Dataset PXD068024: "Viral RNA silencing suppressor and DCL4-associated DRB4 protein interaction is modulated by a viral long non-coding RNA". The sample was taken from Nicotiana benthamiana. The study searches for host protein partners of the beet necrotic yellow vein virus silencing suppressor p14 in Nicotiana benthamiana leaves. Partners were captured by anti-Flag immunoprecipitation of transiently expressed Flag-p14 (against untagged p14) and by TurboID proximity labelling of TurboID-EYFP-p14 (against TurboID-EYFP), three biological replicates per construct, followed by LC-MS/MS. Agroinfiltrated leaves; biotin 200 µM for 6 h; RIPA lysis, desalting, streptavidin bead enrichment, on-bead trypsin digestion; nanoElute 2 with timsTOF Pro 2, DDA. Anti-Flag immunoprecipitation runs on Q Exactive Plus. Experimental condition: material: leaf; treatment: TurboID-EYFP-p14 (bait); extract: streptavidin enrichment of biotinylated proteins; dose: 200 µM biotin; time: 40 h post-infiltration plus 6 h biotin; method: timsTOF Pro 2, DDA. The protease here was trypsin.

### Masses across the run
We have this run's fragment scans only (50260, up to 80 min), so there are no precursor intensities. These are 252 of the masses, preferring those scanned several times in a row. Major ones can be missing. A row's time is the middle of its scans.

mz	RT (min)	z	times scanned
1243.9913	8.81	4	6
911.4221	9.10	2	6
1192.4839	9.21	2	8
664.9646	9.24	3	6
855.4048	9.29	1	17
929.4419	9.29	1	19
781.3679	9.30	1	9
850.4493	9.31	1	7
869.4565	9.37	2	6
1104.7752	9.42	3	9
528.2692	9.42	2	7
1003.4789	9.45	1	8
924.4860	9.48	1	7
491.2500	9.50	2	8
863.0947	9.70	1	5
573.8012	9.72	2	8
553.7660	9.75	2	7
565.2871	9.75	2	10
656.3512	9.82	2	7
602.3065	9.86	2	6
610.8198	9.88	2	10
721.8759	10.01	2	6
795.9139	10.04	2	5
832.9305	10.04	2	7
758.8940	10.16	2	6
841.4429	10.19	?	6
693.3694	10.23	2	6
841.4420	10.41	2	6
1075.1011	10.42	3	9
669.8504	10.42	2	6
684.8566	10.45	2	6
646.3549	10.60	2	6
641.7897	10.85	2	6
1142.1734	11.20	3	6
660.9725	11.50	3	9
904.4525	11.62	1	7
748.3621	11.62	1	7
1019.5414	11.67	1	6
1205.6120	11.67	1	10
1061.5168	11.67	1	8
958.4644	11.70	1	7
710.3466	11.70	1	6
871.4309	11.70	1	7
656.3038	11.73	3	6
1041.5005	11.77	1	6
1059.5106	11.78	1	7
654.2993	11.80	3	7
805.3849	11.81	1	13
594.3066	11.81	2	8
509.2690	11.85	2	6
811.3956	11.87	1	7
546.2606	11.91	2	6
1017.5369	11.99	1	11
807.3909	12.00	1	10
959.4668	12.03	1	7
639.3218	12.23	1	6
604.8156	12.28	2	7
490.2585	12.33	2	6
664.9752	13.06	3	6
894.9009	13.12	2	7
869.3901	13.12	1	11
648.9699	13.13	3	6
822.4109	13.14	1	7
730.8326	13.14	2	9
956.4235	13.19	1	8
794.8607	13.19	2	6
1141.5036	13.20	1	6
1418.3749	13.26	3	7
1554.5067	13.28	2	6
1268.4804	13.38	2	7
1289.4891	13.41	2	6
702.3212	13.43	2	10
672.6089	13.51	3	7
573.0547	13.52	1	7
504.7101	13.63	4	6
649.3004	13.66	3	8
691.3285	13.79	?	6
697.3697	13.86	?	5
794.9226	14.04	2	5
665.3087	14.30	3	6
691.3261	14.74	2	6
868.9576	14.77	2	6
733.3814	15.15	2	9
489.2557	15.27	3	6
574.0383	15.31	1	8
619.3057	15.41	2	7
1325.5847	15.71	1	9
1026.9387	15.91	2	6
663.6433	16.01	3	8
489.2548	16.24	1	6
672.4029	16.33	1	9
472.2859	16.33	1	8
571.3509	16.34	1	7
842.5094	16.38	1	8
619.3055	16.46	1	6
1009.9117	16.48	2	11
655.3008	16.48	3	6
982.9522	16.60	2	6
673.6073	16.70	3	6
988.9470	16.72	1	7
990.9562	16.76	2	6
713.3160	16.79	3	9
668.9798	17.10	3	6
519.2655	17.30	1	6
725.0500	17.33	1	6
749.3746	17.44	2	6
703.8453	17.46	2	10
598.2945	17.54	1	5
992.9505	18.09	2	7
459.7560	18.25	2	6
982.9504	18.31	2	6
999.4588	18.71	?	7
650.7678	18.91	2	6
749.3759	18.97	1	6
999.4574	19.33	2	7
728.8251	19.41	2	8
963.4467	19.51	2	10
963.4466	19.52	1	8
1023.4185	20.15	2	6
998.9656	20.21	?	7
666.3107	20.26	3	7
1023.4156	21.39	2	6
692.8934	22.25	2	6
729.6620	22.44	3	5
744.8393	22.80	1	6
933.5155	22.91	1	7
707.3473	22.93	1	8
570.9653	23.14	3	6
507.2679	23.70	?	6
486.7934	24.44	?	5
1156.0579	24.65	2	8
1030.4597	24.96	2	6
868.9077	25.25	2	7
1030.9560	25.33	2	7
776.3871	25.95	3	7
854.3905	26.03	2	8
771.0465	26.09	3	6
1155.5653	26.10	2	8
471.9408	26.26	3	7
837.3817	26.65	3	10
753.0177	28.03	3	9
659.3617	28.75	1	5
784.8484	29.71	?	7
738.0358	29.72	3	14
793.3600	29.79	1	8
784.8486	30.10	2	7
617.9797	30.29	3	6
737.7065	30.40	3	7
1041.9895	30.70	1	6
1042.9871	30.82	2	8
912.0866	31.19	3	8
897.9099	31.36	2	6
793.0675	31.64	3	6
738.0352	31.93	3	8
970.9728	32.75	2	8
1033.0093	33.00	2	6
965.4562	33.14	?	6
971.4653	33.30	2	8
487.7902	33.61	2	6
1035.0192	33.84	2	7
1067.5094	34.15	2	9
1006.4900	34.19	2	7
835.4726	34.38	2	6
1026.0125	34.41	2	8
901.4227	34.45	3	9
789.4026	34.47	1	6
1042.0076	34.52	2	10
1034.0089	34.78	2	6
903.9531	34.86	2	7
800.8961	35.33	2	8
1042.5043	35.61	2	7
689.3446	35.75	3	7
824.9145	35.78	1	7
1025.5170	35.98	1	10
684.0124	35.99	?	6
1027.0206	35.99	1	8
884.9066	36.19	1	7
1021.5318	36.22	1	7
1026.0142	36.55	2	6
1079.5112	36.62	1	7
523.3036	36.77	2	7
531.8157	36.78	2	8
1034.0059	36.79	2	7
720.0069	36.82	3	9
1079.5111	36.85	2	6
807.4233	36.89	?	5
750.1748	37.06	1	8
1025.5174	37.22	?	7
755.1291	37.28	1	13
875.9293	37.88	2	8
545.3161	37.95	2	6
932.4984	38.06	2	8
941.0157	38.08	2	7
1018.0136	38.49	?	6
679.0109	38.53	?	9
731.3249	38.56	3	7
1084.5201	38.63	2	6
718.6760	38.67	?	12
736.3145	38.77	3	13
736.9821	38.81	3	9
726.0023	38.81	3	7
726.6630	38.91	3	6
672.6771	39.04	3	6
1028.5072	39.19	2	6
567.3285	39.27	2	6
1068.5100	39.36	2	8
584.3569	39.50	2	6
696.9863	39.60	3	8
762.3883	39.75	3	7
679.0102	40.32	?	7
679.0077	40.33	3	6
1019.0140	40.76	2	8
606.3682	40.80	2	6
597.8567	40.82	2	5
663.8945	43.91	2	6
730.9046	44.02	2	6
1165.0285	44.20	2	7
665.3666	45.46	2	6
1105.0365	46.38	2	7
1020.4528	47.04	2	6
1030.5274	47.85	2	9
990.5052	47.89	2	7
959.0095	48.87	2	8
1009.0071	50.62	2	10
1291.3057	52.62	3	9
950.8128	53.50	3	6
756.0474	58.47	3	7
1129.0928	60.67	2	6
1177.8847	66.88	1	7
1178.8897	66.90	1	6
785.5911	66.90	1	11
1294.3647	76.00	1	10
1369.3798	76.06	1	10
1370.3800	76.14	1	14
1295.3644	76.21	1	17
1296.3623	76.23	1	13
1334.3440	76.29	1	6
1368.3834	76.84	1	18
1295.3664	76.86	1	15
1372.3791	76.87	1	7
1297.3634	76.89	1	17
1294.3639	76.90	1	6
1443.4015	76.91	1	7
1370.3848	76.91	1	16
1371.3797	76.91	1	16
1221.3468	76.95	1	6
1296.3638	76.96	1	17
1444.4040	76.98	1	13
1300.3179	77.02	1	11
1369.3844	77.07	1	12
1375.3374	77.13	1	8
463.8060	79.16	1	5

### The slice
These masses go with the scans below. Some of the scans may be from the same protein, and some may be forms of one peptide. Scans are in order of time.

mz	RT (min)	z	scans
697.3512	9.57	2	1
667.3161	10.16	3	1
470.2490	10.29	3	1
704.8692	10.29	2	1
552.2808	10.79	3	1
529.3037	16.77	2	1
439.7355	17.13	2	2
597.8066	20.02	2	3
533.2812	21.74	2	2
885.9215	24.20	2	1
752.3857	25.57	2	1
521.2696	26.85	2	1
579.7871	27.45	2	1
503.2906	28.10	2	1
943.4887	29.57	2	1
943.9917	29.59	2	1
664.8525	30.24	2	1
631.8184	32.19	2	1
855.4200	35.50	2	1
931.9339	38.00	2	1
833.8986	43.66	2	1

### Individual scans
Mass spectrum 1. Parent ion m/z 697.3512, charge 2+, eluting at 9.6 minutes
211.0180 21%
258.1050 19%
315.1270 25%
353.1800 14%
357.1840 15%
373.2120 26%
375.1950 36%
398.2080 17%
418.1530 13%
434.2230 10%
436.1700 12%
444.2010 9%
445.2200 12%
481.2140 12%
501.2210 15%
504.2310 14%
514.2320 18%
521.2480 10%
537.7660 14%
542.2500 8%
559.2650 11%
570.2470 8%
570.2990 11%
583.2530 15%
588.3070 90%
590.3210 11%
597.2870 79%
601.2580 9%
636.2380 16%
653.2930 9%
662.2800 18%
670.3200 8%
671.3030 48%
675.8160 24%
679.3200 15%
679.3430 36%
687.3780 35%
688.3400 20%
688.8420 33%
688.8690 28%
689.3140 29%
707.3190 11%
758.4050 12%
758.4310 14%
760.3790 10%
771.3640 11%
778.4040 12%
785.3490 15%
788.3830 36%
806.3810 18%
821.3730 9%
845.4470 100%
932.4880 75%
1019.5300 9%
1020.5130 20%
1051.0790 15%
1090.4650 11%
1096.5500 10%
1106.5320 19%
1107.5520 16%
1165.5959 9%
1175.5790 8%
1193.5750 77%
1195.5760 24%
Assignment: SISSSSSAVGSAPTR (0.99)
Fragment assignments:
y3: 373.21
y6: 588.31
y7: 687.38
y8: 758.41
y9: 845.45
y10: 932.49
y11: 1019.53
y12: 1106.53
y13: 1193.58
y13²⁺: 597.29
b8: 707.32
b9: 806.38
y6-H2O: 570.30
y13-H2O: 1175.58
b4-H2O: 357.18
b5-H2O: 444.20
b8-H2O: 689.31
b9-H2O: 788.38
a8: 679.32
precursor-H2O²⁺: 688.34
precursor-NH3²⁺: 688.84

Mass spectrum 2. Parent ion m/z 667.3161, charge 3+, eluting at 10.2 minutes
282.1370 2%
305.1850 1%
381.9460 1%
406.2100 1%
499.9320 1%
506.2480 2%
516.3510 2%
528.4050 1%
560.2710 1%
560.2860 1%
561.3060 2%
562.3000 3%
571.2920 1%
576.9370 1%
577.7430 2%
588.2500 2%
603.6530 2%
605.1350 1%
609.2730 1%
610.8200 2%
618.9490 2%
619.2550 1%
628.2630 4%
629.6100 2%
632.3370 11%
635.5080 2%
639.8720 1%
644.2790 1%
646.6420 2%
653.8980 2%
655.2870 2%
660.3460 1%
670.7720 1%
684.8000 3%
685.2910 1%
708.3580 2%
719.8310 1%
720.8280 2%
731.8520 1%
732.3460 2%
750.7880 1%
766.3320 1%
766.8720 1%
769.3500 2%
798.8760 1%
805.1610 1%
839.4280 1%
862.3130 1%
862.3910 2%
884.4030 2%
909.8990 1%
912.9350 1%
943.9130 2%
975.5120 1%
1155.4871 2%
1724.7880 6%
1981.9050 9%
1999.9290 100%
Assignment: LYEDNM[+15.9949]KDETIAQQASK (0.90)
Fragment assignments:
y3: 305.19
y5: 561.31
y6: 632.34
y9: 975.51
y15²⁺: 862.39
y16²⁺: 943.91
b9²⁺: 577.74
b10²⁺: 628.26
b11²⁺: 684.80
y13-NH3²⁺: 731.85
b10-H2O²⁺: 619.26
precursor: 1999.93

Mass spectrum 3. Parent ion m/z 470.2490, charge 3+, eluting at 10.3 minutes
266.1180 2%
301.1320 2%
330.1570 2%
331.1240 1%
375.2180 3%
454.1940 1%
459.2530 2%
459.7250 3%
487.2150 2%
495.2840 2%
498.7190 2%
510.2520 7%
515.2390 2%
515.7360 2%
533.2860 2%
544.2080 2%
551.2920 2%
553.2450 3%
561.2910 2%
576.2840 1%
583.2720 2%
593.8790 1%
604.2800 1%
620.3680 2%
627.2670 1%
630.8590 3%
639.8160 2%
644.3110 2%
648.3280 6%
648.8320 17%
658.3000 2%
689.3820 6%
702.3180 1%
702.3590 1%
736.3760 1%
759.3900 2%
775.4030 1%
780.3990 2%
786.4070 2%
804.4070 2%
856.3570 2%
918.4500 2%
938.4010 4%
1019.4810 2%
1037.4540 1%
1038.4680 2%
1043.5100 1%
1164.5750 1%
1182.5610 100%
Assignment: LIYTNDKGEEVK (0.99)
Fragment assignments:
y3: 375.22
y5: 561.29
y6: 689.38
y7: 804.41
y8: 918.45
y8²⁺: 459.73
y9: 1019.48
y9²⁺: 510.25
y10: 1182.56
y11²⁺: 648.33
y7-H2O: 786.41
y10-NH3²⁺: 583.27
y11-NH3²⁺: 639.82
internal TND: 331.12

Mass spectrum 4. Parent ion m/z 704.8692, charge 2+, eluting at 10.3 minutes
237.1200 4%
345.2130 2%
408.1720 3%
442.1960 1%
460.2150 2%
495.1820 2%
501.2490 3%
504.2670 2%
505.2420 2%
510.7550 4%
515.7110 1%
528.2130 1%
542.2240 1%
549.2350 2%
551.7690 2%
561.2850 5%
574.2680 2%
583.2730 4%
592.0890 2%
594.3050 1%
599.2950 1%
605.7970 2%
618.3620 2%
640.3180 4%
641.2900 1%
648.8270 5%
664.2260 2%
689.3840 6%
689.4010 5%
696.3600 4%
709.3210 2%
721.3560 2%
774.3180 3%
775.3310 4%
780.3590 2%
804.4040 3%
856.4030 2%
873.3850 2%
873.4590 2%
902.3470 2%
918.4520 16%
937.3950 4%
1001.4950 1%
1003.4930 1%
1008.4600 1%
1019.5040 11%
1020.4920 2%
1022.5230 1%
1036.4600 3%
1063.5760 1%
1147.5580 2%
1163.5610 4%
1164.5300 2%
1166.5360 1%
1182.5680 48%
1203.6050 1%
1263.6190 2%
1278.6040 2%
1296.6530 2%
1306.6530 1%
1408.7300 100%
Same neutral mass as scan 3, at another charge and at about the same time. Shared peaks include scan 3's y5, y6, y7, y8, y9 and y10.
Assignment: LIYTNDKGEEVK (0.99)
Fragment assignments:
y4: 504.27
y5: 561.29
y6: 689.38
y7: 804.40
y8: 918.45
y9: 1019.50
y10: 1182.57
b10: 1163.56
y9-H2O: 1001.50
y9-H2O²⁺: 501.25
y10-NH3²⁺: 583.27
precursor-NH3²⁺: 696.36
precursor: 1408.73

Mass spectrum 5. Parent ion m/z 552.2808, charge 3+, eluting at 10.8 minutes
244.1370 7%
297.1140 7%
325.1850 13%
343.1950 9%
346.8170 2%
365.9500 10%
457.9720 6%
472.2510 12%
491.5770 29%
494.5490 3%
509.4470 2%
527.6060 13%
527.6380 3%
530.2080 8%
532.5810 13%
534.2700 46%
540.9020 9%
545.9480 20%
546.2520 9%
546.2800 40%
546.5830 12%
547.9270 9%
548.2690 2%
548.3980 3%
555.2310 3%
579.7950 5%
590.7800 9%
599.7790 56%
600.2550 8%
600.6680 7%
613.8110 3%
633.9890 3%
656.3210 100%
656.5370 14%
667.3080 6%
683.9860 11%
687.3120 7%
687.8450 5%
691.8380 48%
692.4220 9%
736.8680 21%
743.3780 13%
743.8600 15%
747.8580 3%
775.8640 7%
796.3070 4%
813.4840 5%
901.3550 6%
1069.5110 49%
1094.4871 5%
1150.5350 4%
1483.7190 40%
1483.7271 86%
Assignment: GLTAIEAESENAHRR with an M+1 precursor (0.90)
Fragment assignments:
y9: 1069.51
y10²⁺: 599.78
y11²⁺: 656.32
y12²⁺: 691.84
y13: 1483.73
b4: 343.20
y10-H2O²⁺: 590.78
b4-H2O: 325.19
precursor-H2O³⁺: 545.95
precursor-H2O³⁺ iso1: 546.28

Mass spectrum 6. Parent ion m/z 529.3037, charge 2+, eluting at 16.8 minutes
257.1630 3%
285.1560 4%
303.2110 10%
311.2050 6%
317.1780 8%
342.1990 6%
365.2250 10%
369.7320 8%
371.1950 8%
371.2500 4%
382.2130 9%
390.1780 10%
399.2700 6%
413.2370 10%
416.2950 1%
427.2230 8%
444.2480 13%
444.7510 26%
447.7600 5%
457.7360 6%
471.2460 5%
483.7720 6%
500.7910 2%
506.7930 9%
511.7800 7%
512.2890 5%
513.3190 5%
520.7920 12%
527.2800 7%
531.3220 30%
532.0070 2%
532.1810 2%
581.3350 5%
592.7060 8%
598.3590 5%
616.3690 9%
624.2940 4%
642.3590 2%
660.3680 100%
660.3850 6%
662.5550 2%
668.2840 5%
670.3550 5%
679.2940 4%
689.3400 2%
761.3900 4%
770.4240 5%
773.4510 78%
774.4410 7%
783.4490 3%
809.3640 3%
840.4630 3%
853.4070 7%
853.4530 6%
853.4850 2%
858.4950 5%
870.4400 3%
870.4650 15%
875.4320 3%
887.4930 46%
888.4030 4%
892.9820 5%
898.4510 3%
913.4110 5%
Assignment: GLNLEDIKR (0.99)
Fragment assignments:
y2: 303.21
y3: 416.30
y4: 531.32
y5: 660.37
y6: 773.45
y7: 887.49
y7²⁺: 444.25
y8²⁺: 500.79
b3: 285.16
b5: 527.28
y3-NH3: 399.27
y4-H2O: 513.32
y5-H2O: 642.36
y7-NH3: 870.47
b6-H2O: 624.29
a3: 257.16
precursor-NH3²⁺: 520.79
internal LEDI: 471.25

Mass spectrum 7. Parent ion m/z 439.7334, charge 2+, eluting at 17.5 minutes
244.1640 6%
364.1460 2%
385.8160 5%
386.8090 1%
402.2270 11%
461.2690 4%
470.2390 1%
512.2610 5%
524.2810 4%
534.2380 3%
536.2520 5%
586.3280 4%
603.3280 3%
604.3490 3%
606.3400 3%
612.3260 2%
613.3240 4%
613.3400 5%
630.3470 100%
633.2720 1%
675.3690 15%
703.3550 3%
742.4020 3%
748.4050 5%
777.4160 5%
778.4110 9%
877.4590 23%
Assignment: TFDGPLTK (0.55)
Fragment assignments:
y6: 630.35
y7: 777.42
b3: 364.15
y6-H2O: 612.33
y6-NH3: 613.32

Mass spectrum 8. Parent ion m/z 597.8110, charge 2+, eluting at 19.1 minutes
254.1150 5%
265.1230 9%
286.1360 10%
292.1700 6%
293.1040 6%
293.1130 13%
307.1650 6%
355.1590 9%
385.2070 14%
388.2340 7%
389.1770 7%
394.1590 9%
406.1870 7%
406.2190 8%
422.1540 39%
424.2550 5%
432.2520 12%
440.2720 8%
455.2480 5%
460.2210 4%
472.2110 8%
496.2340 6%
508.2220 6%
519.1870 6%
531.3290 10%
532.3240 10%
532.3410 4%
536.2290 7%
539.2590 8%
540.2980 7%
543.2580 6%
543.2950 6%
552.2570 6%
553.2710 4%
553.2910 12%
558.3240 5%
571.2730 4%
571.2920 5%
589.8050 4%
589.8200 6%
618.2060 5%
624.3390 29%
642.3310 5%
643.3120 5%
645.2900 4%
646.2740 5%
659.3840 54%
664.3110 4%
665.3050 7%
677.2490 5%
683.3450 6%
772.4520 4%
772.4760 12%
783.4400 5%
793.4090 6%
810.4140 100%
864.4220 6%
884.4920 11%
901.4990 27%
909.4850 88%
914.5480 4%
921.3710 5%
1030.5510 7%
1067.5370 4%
Assignment: DGIVWADYKK (0.99)
Fragment assignments:
y4: 553.29
y5: 624.34
y6: 810.41
y7: 909.49
y7²⁺: 455.25
y9²⁺: 540.30
b3: 286.14
b4: 385.21
b5: 571.29
b6: 642.33
b5-H2O: 553.27
a5: 543.30
Further peaks fit a co-eluting peptide: YEELQVTVGR, 2+, precursor 597.31. Ions: b2 293.11, b3 422.15, y5 531.33, y6 659.38, y9 1030.55

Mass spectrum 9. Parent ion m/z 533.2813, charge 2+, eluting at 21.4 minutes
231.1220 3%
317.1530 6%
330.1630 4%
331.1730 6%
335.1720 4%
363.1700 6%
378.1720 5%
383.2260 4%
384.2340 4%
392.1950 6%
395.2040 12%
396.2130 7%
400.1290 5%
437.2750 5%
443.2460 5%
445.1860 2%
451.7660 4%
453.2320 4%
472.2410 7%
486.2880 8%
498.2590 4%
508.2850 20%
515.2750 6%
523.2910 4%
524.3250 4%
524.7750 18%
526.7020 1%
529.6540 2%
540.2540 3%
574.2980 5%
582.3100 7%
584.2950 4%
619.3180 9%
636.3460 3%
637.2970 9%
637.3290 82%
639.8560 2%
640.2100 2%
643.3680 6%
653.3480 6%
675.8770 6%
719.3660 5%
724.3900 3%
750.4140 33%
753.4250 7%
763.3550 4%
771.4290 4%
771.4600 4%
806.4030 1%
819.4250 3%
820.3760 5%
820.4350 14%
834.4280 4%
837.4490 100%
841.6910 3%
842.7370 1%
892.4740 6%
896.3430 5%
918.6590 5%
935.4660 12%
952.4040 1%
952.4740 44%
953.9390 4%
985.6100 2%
Assignment: IDSLEIYGR (0.99)
Fragment assignments:
y3: 395.20
y4: 508.29
y5: 637.33
y6: 750.41
y7: 837.45
y8: 952.47
b7: 834.43
y3-NH3: 378.17
y5-H2O: 619.32
y7-H2O: 819.43
b6-H2O: 653.35
precursor-NH3²⁺: 524.78

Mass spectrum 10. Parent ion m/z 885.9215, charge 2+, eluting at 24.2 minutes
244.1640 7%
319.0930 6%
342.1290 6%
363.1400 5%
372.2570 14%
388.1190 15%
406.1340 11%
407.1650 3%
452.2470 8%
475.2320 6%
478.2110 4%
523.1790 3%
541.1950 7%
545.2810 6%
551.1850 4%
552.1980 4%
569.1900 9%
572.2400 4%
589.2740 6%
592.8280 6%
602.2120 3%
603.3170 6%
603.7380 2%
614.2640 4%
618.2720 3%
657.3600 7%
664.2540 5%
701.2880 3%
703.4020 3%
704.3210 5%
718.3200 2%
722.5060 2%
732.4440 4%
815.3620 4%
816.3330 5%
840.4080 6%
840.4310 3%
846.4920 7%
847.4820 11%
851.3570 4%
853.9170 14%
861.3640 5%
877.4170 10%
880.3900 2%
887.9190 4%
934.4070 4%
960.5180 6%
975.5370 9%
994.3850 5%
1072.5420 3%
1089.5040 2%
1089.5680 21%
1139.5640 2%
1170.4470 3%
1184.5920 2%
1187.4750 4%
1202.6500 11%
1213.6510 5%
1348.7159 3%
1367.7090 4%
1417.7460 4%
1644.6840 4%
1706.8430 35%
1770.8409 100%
Assignment: [+42.0106]-M[+15.9949]ESYLNENFGGVKPK (0.99)
Fragment assignments:
y2: 244.16
y3: 372.26
y7: 732.44
y8: 846.49
y9: 975.54
y10: 1089.57
y10²⁺: 545.28
y11: 1202.65
b2: 319.09
b3: 406.13
b4: 569.19
y10-NH3: 1072.54
y11-H2O²⁺: 592.83
y12-NH3: 1348.72
b3-CH4SO: 342.13
b3-H2O: 388.12
b4-H2O: 551.19
b5-CH4SO: 618.27
b5-H2O: 664.25
b7-CH4SO: 861.36
a4: 541.20
precursor-CH4SO²⁺: 853.92
precursor-NH3²⁺: 877.42
precursor: 1770.84

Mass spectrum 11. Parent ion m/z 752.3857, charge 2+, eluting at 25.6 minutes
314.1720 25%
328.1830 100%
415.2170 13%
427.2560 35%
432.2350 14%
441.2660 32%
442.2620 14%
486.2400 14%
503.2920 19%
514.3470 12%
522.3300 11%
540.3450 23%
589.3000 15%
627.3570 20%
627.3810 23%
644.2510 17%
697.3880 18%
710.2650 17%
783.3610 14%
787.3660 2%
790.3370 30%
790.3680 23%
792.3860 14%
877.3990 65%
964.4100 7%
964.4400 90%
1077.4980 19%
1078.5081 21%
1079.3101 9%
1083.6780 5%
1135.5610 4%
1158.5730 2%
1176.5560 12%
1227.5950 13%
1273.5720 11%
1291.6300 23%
Assignment: LVDVLSSGDDLSQR (0.99)
Fragment assignments:
y4: 503.29
y7: 790.37
y8: 877.40
y9: 964.44
y10: 1077.50
y12: 1291.63
b3: 328.18
b4: 427.26
b5: 540.35
b6: 627.38
y11-H2O: 1158.57
b5-H2O: 522.33
internal VDV: 314.17
internal DVLS: 415.22
y10 iso1: 1078.51

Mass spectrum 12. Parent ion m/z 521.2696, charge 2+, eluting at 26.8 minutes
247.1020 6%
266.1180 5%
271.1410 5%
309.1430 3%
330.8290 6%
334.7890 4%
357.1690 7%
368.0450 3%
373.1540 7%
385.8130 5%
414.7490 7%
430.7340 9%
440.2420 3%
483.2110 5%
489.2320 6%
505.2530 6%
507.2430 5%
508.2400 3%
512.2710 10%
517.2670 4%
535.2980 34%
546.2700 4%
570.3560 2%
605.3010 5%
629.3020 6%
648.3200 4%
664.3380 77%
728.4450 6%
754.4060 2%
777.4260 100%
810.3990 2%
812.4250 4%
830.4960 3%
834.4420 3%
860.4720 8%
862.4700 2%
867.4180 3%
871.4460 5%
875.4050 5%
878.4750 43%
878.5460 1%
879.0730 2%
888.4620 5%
Assignment: YTLENFVR (0.99)
Fragment assignments:
y4: 535.30
y5: 664.34
y6: 777.43
y7: 878.48
b4: 507.24
b7: 867.42
y7-H2O: 860.47
y7-H2O²⁺: 430.73
b4-H2O: 489.23
precursor-H2O²⁺: 512.27

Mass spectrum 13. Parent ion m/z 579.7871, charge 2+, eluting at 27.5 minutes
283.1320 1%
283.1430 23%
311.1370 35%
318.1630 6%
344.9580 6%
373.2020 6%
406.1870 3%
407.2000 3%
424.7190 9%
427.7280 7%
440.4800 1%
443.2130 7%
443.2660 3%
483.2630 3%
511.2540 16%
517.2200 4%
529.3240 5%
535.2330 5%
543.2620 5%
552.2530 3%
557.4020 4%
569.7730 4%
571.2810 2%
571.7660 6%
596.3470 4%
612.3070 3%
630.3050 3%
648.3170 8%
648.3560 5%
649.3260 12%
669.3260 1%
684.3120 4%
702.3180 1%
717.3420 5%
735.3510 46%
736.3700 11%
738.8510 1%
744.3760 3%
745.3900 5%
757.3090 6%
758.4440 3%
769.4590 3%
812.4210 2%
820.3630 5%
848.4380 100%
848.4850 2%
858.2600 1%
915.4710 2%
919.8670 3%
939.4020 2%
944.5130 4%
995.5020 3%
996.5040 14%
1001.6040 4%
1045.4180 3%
Assignment: YFLSLEDGSK (0.99)
Fragment assignments:
y4: 406.19
y5: 535.23
y6: 648.32
y7: 735.35
y8: 848.44
y8²⁺: 424.72
y9: 995.50
b2: 311.14
b4: 511.25
y5-H2O: 517.22
y6-H2O: 630.31
y7-H2O: 717.34
a2: 283.14

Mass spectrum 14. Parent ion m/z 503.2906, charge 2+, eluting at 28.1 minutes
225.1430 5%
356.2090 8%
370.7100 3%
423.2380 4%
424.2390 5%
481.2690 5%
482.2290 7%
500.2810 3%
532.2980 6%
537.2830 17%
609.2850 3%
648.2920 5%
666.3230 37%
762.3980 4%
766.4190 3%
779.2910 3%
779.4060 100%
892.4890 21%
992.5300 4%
Assignment: LLLENTFR (0.99)
Fragment assignments:
y3: 423.24
y4: 537.28
y5: 666.32
y6: 779.41
y7: 892.49

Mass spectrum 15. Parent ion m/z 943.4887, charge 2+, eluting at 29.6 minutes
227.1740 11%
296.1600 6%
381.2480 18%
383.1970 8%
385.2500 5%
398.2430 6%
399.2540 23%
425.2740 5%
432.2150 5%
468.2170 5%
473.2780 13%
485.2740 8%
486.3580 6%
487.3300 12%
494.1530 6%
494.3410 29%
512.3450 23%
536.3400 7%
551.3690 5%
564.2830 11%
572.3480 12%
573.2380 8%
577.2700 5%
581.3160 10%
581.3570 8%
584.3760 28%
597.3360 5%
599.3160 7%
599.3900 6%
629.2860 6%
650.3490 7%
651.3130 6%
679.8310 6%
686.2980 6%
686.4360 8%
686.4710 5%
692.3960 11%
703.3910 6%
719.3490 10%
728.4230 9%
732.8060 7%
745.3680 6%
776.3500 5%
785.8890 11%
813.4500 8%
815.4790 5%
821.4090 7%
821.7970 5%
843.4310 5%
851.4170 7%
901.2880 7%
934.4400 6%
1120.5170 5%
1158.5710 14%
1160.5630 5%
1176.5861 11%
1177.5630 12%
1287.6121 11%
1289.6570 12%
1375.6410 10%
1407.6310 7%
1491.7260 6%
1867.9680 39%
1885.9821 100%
Assignment: LIATLSEGGDDETPLQVK (0.45) / LLATLSEGGDDETPLQVK (0.45)
The sequence fits with Ile and with Leu.
Fragment assignments (first sequence):
y4: 487.33
y5: 584.38
y11: 1158.57
y12: 1287.61
b2: 227.17
b4: 399.25
b5: 512.35
b7: 728.42
y15-H2O²⁺: 785.89
y16-H2O²⁺: 821.41
b4-H2O: 381.25
b5-H2O: 494.34
b6-H2O: 581.36
precursor: 1885.98

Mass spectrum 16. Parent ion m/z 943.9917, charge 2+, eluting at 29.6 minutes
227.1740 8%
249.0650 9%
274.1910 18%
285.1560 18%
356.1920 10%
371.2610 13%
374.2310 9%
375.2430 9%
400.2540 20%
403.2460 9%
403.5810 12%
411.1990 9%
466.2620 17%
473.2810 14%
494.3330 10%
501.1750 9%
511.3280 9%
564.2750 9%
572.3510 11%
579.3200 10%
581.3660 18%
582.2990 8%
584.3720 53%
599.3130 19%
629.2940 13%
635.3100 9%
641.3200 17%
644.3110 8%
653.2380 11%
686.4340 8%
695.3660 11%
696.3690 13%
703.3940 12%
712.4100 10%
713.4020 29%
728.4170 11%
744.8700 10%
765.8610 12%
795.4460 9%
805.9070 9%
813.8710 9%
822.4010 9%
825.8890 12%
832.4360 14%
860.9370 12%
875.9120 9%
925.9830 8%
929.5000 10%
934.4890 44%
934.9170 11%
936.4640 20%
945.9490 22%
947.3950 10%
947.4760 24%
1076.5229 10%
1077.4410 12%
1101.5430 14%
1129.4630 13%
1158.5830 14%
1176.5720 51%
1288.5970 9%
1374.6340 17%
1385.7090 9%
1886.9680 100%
Assignment: LIATLSEGGDDETPLQVK with an M+1 precursor (0.45) / LLATLSEGGDDETPLQVK with an M+1 precursor (0.45)
The sequence fits with Ile and with Leu.
Fragment assignments (first sequence):
y5: 584.37
y8: 929.50
y10: 1101.54
y11: 1158.58
y12²⁺: 644.31
y13: 1374.63
b2: 227.17
b7: 728.42
y12-H2O²⁺: 635.31
b5-H2O: 494.33
b6-H2O: 581.37
precursor-H2O²⁺: 934.49

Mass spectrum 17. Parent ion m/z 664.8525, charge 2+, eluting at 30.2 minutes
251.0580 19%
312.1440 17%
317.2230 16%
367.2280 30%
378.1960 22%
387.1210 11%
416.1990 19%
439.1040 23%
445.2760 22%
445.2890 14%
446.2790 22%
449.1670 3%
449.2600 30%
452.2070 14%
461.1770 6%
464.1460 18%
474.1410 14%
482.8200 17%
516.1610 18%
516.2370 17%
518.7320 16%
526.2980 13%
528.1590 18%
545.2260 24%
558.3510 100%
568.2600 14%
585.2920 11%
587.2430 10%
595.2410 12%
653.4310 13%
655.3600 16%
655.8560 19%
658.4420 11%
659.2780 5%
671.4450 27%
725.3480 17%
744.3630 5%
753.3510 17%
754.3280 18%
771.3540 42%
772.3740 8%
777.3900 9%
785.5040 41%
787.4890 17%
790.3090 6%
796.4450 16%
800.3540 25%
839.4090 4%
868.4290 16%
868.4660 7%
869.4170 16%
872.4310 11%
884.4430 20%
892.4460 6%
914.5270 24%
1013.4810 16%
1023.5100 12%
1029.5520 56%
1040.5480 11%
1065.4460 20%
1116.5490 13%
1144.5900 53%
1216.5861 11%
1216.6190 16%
Assignment: LADDENLLQGLK (0.99)
Fragment assignments:
y3: 317.22
y4: 445.28
y5: 558.35
y6: 671.45
y8: 914.53
y9: 1029.55
y10: 1144.59
b7: 771.35
b8: 884.44
y8-NH3²⁺: 449.26
b7-H2O: 753.35
b7-NH3: 754.33
precursor-H2O²⁺: 655.86

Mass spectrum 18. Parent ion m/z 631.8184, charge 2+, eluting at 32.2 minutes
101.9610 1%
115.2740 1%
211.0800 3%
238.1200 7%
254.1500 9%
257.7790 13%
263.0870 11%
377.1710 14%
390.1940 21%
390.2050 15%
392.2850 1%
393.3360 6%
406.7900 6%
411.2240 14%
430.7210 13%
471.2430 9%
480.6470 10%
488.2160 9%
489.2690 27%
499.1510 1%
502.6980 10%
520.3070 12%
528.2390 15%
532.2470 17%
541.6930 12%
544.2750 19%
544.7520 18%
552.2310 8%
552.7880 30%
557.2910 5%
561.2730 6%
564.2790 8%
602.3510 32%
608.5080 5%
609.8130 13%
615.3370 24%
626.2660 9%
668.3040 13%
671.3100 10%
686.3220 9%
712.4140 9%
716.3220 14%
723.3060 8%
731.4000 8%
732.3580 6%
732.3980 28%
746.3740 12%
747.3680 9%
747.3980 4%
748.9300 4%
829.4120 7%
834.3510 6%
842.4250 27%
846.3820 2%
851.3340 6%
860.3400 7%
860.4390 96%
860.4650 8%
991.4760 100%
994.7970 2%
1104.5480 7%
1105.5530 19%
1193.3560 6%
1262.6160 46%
Assignment: ASLMEELVNEK (0.99)
Fragment assignments:
y3: 390.19
y4: 489.27
y5: 602.35
y6: 731.40
y7: 860.44
y7²⁺: 430.72
y8: 991.48
y9: 1104.55
y9²⁺: 552.79
b5: 532.25
y7-H2O: 842.43
y9-NH3²⁺: 544.28
b3-H2O: 254.15
internal EELV: 471.24

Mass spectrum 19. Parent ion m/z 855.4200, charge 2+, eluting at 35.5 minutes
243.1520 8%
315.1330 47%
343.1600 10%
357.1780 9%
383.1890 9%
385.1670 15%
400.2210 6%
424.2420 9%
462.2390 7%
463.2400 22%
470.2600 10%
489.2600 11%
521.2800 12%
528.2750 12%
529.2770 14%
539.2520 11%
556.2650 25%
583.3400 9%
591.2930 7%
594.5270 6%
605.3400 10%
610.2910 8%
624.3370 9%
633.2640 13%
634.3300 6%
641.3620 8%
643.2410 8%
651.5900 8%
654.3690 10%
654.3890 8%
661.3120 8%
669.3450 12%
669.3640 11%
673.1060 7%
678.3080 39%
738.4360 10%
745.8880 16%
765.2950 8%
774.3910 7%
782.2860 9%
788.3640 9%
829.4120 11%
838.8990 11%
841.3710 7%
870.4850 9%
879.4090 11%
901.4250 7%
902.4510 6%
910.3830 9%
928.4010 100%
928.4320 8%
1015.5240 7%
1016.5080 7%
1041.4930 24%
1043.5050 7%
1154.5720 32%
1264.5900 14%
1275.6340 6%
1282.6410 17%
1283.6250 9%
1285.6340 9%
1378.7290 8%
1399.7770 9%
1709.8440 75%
Assignment: AQDIQLLSYSEWEK (0.99)
Fragment assignments:
y3: 462.24
y5: 678.31
y6: 841.37
y7: 928.40
y8: 1041.49
y9: 1154.57
y10: 1282.64
b3: 315.13
b5: 556.27
b6: 669.36
y7-H2O: 910.38
b5-NH3: 539.25
b9-NH3: 1015.52
a5: 528.28
a6: 641.36
precursor: 1709.84
internal QDI: 357.18
internal DIQL: 470.26

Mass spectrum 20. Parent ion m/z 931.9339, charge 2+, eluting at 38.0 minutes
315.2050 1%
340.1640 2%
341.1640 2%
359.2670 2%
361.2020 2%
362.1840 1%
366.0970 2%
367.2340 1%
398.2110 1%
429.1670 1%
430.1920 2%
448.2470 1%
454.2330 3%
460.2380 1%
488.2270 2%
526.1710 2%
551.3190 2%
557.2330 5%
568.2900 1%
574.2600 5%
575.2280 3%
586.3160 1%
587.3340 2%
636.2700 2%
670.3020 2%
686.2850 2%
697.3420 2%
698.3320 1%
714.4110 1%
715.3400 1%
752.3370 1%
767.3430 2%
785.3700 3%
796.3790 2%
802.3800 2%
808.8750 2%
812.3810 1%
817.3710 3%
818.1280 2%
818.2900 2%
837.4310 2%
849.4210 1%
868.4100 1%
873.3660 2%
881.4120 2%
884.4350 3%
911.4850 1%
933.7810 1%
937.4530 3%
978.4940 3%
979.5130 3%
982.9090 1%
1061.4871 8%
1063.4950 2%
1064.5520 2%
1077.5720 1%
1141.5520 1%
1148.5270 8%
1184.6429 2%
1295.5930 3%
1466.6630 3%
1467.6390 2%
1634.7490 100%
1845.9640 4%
Assignment: EVPAGNFSPFFSDSYAK (0.99)
Fragment assignments:
y6: 670.30
y7: 817.37
y9: 1061.49
y10: 1148.53
y11: 1295.59
y13: 1466.66
y15: 1634.75
b5: 454.23
b7: 715.34
b8: 802.38
y15-H2O²⁺: 808.88
b9-H2O: 881.41
internal PAGN: 340.16
internal PAGNFS: 574.26

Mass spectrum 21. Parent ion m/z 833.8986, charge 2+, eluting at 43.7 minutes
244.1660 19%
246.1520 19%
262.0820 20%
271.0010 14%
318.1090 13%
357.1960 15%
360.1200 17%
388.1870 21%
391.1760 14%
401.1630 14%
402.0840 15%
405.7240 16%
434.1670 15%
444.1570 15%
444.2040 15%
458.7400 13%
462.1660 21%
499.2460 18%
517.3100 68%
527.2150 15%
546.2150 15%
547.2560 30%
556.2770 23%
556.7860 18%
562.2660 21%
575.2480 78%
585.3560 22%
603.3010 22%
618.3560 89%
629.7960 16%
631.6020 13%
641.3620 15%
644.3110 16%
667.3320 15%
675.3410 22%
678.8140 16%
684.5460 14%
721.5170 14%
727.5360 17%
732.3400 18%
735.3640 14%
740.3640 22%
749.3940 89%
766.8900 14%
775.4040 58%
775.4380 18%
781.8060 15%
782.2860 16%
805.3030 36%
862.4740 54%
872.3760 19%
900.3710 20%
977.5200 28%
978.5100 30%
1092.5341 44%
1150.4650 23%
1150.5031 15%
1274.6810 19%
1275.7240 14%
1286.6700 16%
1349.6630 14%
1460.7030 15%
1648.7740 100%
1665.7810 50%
Assignment: GMESGIDDIMTSLAAR (0.99)
Fragment assignments:
y2: 246.15
y5: 517.31
y6: 618.36
y7: 749.39
y8: 862.47
y9: 977.52
y10: 1092.53
y13: 1349.66
y13²⁺: 675.34
b3: 318.11
b5: 462.17
b6: 575.25
b8: 805.30
b11: 1150.47
y14-H2O: 1460.70
b5-H2O: 444.16
b9-H2O: 900.37
a5: 434.17
a6: 547.26
internal GIDD: 401.16

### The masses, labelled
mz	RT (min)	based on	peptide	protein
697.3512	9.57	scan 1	SISSSSSAVGSAPTR	a variant or close relative of Auxin transport protein BIG (A0A1U7X4R9)
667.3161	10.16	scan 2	LYEDNM[+15.9949]KDETIAQQASK	Auxin transport protein BIG (A0A1U7X4R9)
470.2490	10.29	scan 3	LIYTNDKGEEVK	Ferredoxin--NADP reductase, chloroplastic (A0A1U7XQ91)
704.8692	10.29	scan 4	LIYTNDKGEEVK	Ferredoxin--NADP reductase, chloroplastic (A0A1U7XQ91)
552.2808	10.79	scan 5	GLTAIEAESENAHRR with an M+1 precursor	Auxin transport protein BIG (A0A1U7X4R9)
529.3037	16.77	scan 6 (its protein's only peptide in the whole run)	GLNLEDIKR	Uncharacterized protein LOC104217591 (A0A1U7VW52) (rests on one peptide)
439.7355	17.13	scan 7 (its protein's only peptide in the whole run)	TFDGPLTK (uncertain)	Uncharacterized protein LOC104225621 (A0A1U7WEU2), if the peptide is right (rests on one peptide)
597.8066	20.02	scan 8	DGIVWADYKK	Ferredoxin--NADP reductase, chloroplastic (A0A1U7XQ91)
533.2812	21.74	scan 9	IDSLEIYGR	Auxin transport protein BIG (A0A1U7X4R9)
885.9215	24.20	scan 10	[+42.0106]-M[+15.9949]ESYLNENFGGVKPK	Calcium-transporting ATPase 2, plasma membrane-type-like (A0AC58SZP1)
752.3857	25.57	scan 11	LVDVLSSGDDLSQR	a variant or close relative of Auxin transport protein BIG (A0A1U7X4R9)
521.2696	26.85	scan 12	YTLENFVR	Auxin transport protein BIG (A0A1U7X4R9)
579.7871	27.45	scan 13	YFLSLEDGSK	Auxin transport protein BIG (A0A1U7X4R9)
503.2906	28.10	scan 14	LLLENTFR	Auxin transport protein BIG (A0A1U7X4R9)
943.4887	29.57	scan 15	LIATLSEGGDDETPLQVK (I or L uncertain)	Calcium-transporting ATPase 2, plasma membrane-type-like (A0AC58SZP1)
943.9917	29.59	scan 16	LIATLSEGGDDETPLQVK with an M+1 precursor (I or L uncertain)	Calcium-transporting ATPase 2, plasma membrane-type-like (A0AC58SZP1)
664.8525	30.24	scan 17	LADDENLLQGLK	Auxin transport protein BIG (A0A1U7X4R9)
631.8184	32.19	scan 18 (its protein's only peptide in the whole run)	ASLMEELVNEK	Zinc finger CCCH domain-containing protein 25 isoform X1 (A0A1U7WN77) (rests on one peptide)
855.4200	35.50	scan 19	AQDIQLLSYSEWEK	Auxin transport protein BIG (A0A1U7X4R9)
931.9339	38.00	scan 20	EVPAGNFSPFFSDSYAK	Auxin transport protein BIG (A0A1U7X4R9)
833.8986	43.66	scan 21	GMESGIDDIMTSLAAR	Ferredoxin--NADP reductase, chloroplastic (A0A1U7XQ91)

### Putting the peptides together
- Scans 1, 2, 5, 9, 11, 12, 13, 14, 17, 19 and 20: 11 peptides of Auxin transport protein BIG (LOC104234061, A0A1U7X4R9, Nicotiana sylvestris) or of its close relatives.
- Scans 3, 4, 8 and 21: 3 peptides of Ferredoxin--NADP reductase, chloroplastic (LOC104241035, A0A1U7XQ91, Nicotiana sylvestris). These scans cover residues 166-177 and 324-349 of its 362 residues.
- Scans 10, 15 and 16: 2 peptides of Calcium-transporting ATPase 2, plasma membrane-type-like (LOC107801508, A0AC58SZP1, Nicotiana tabacum). These scans cover residues 1-15 and 332-349 of its 1017 residues.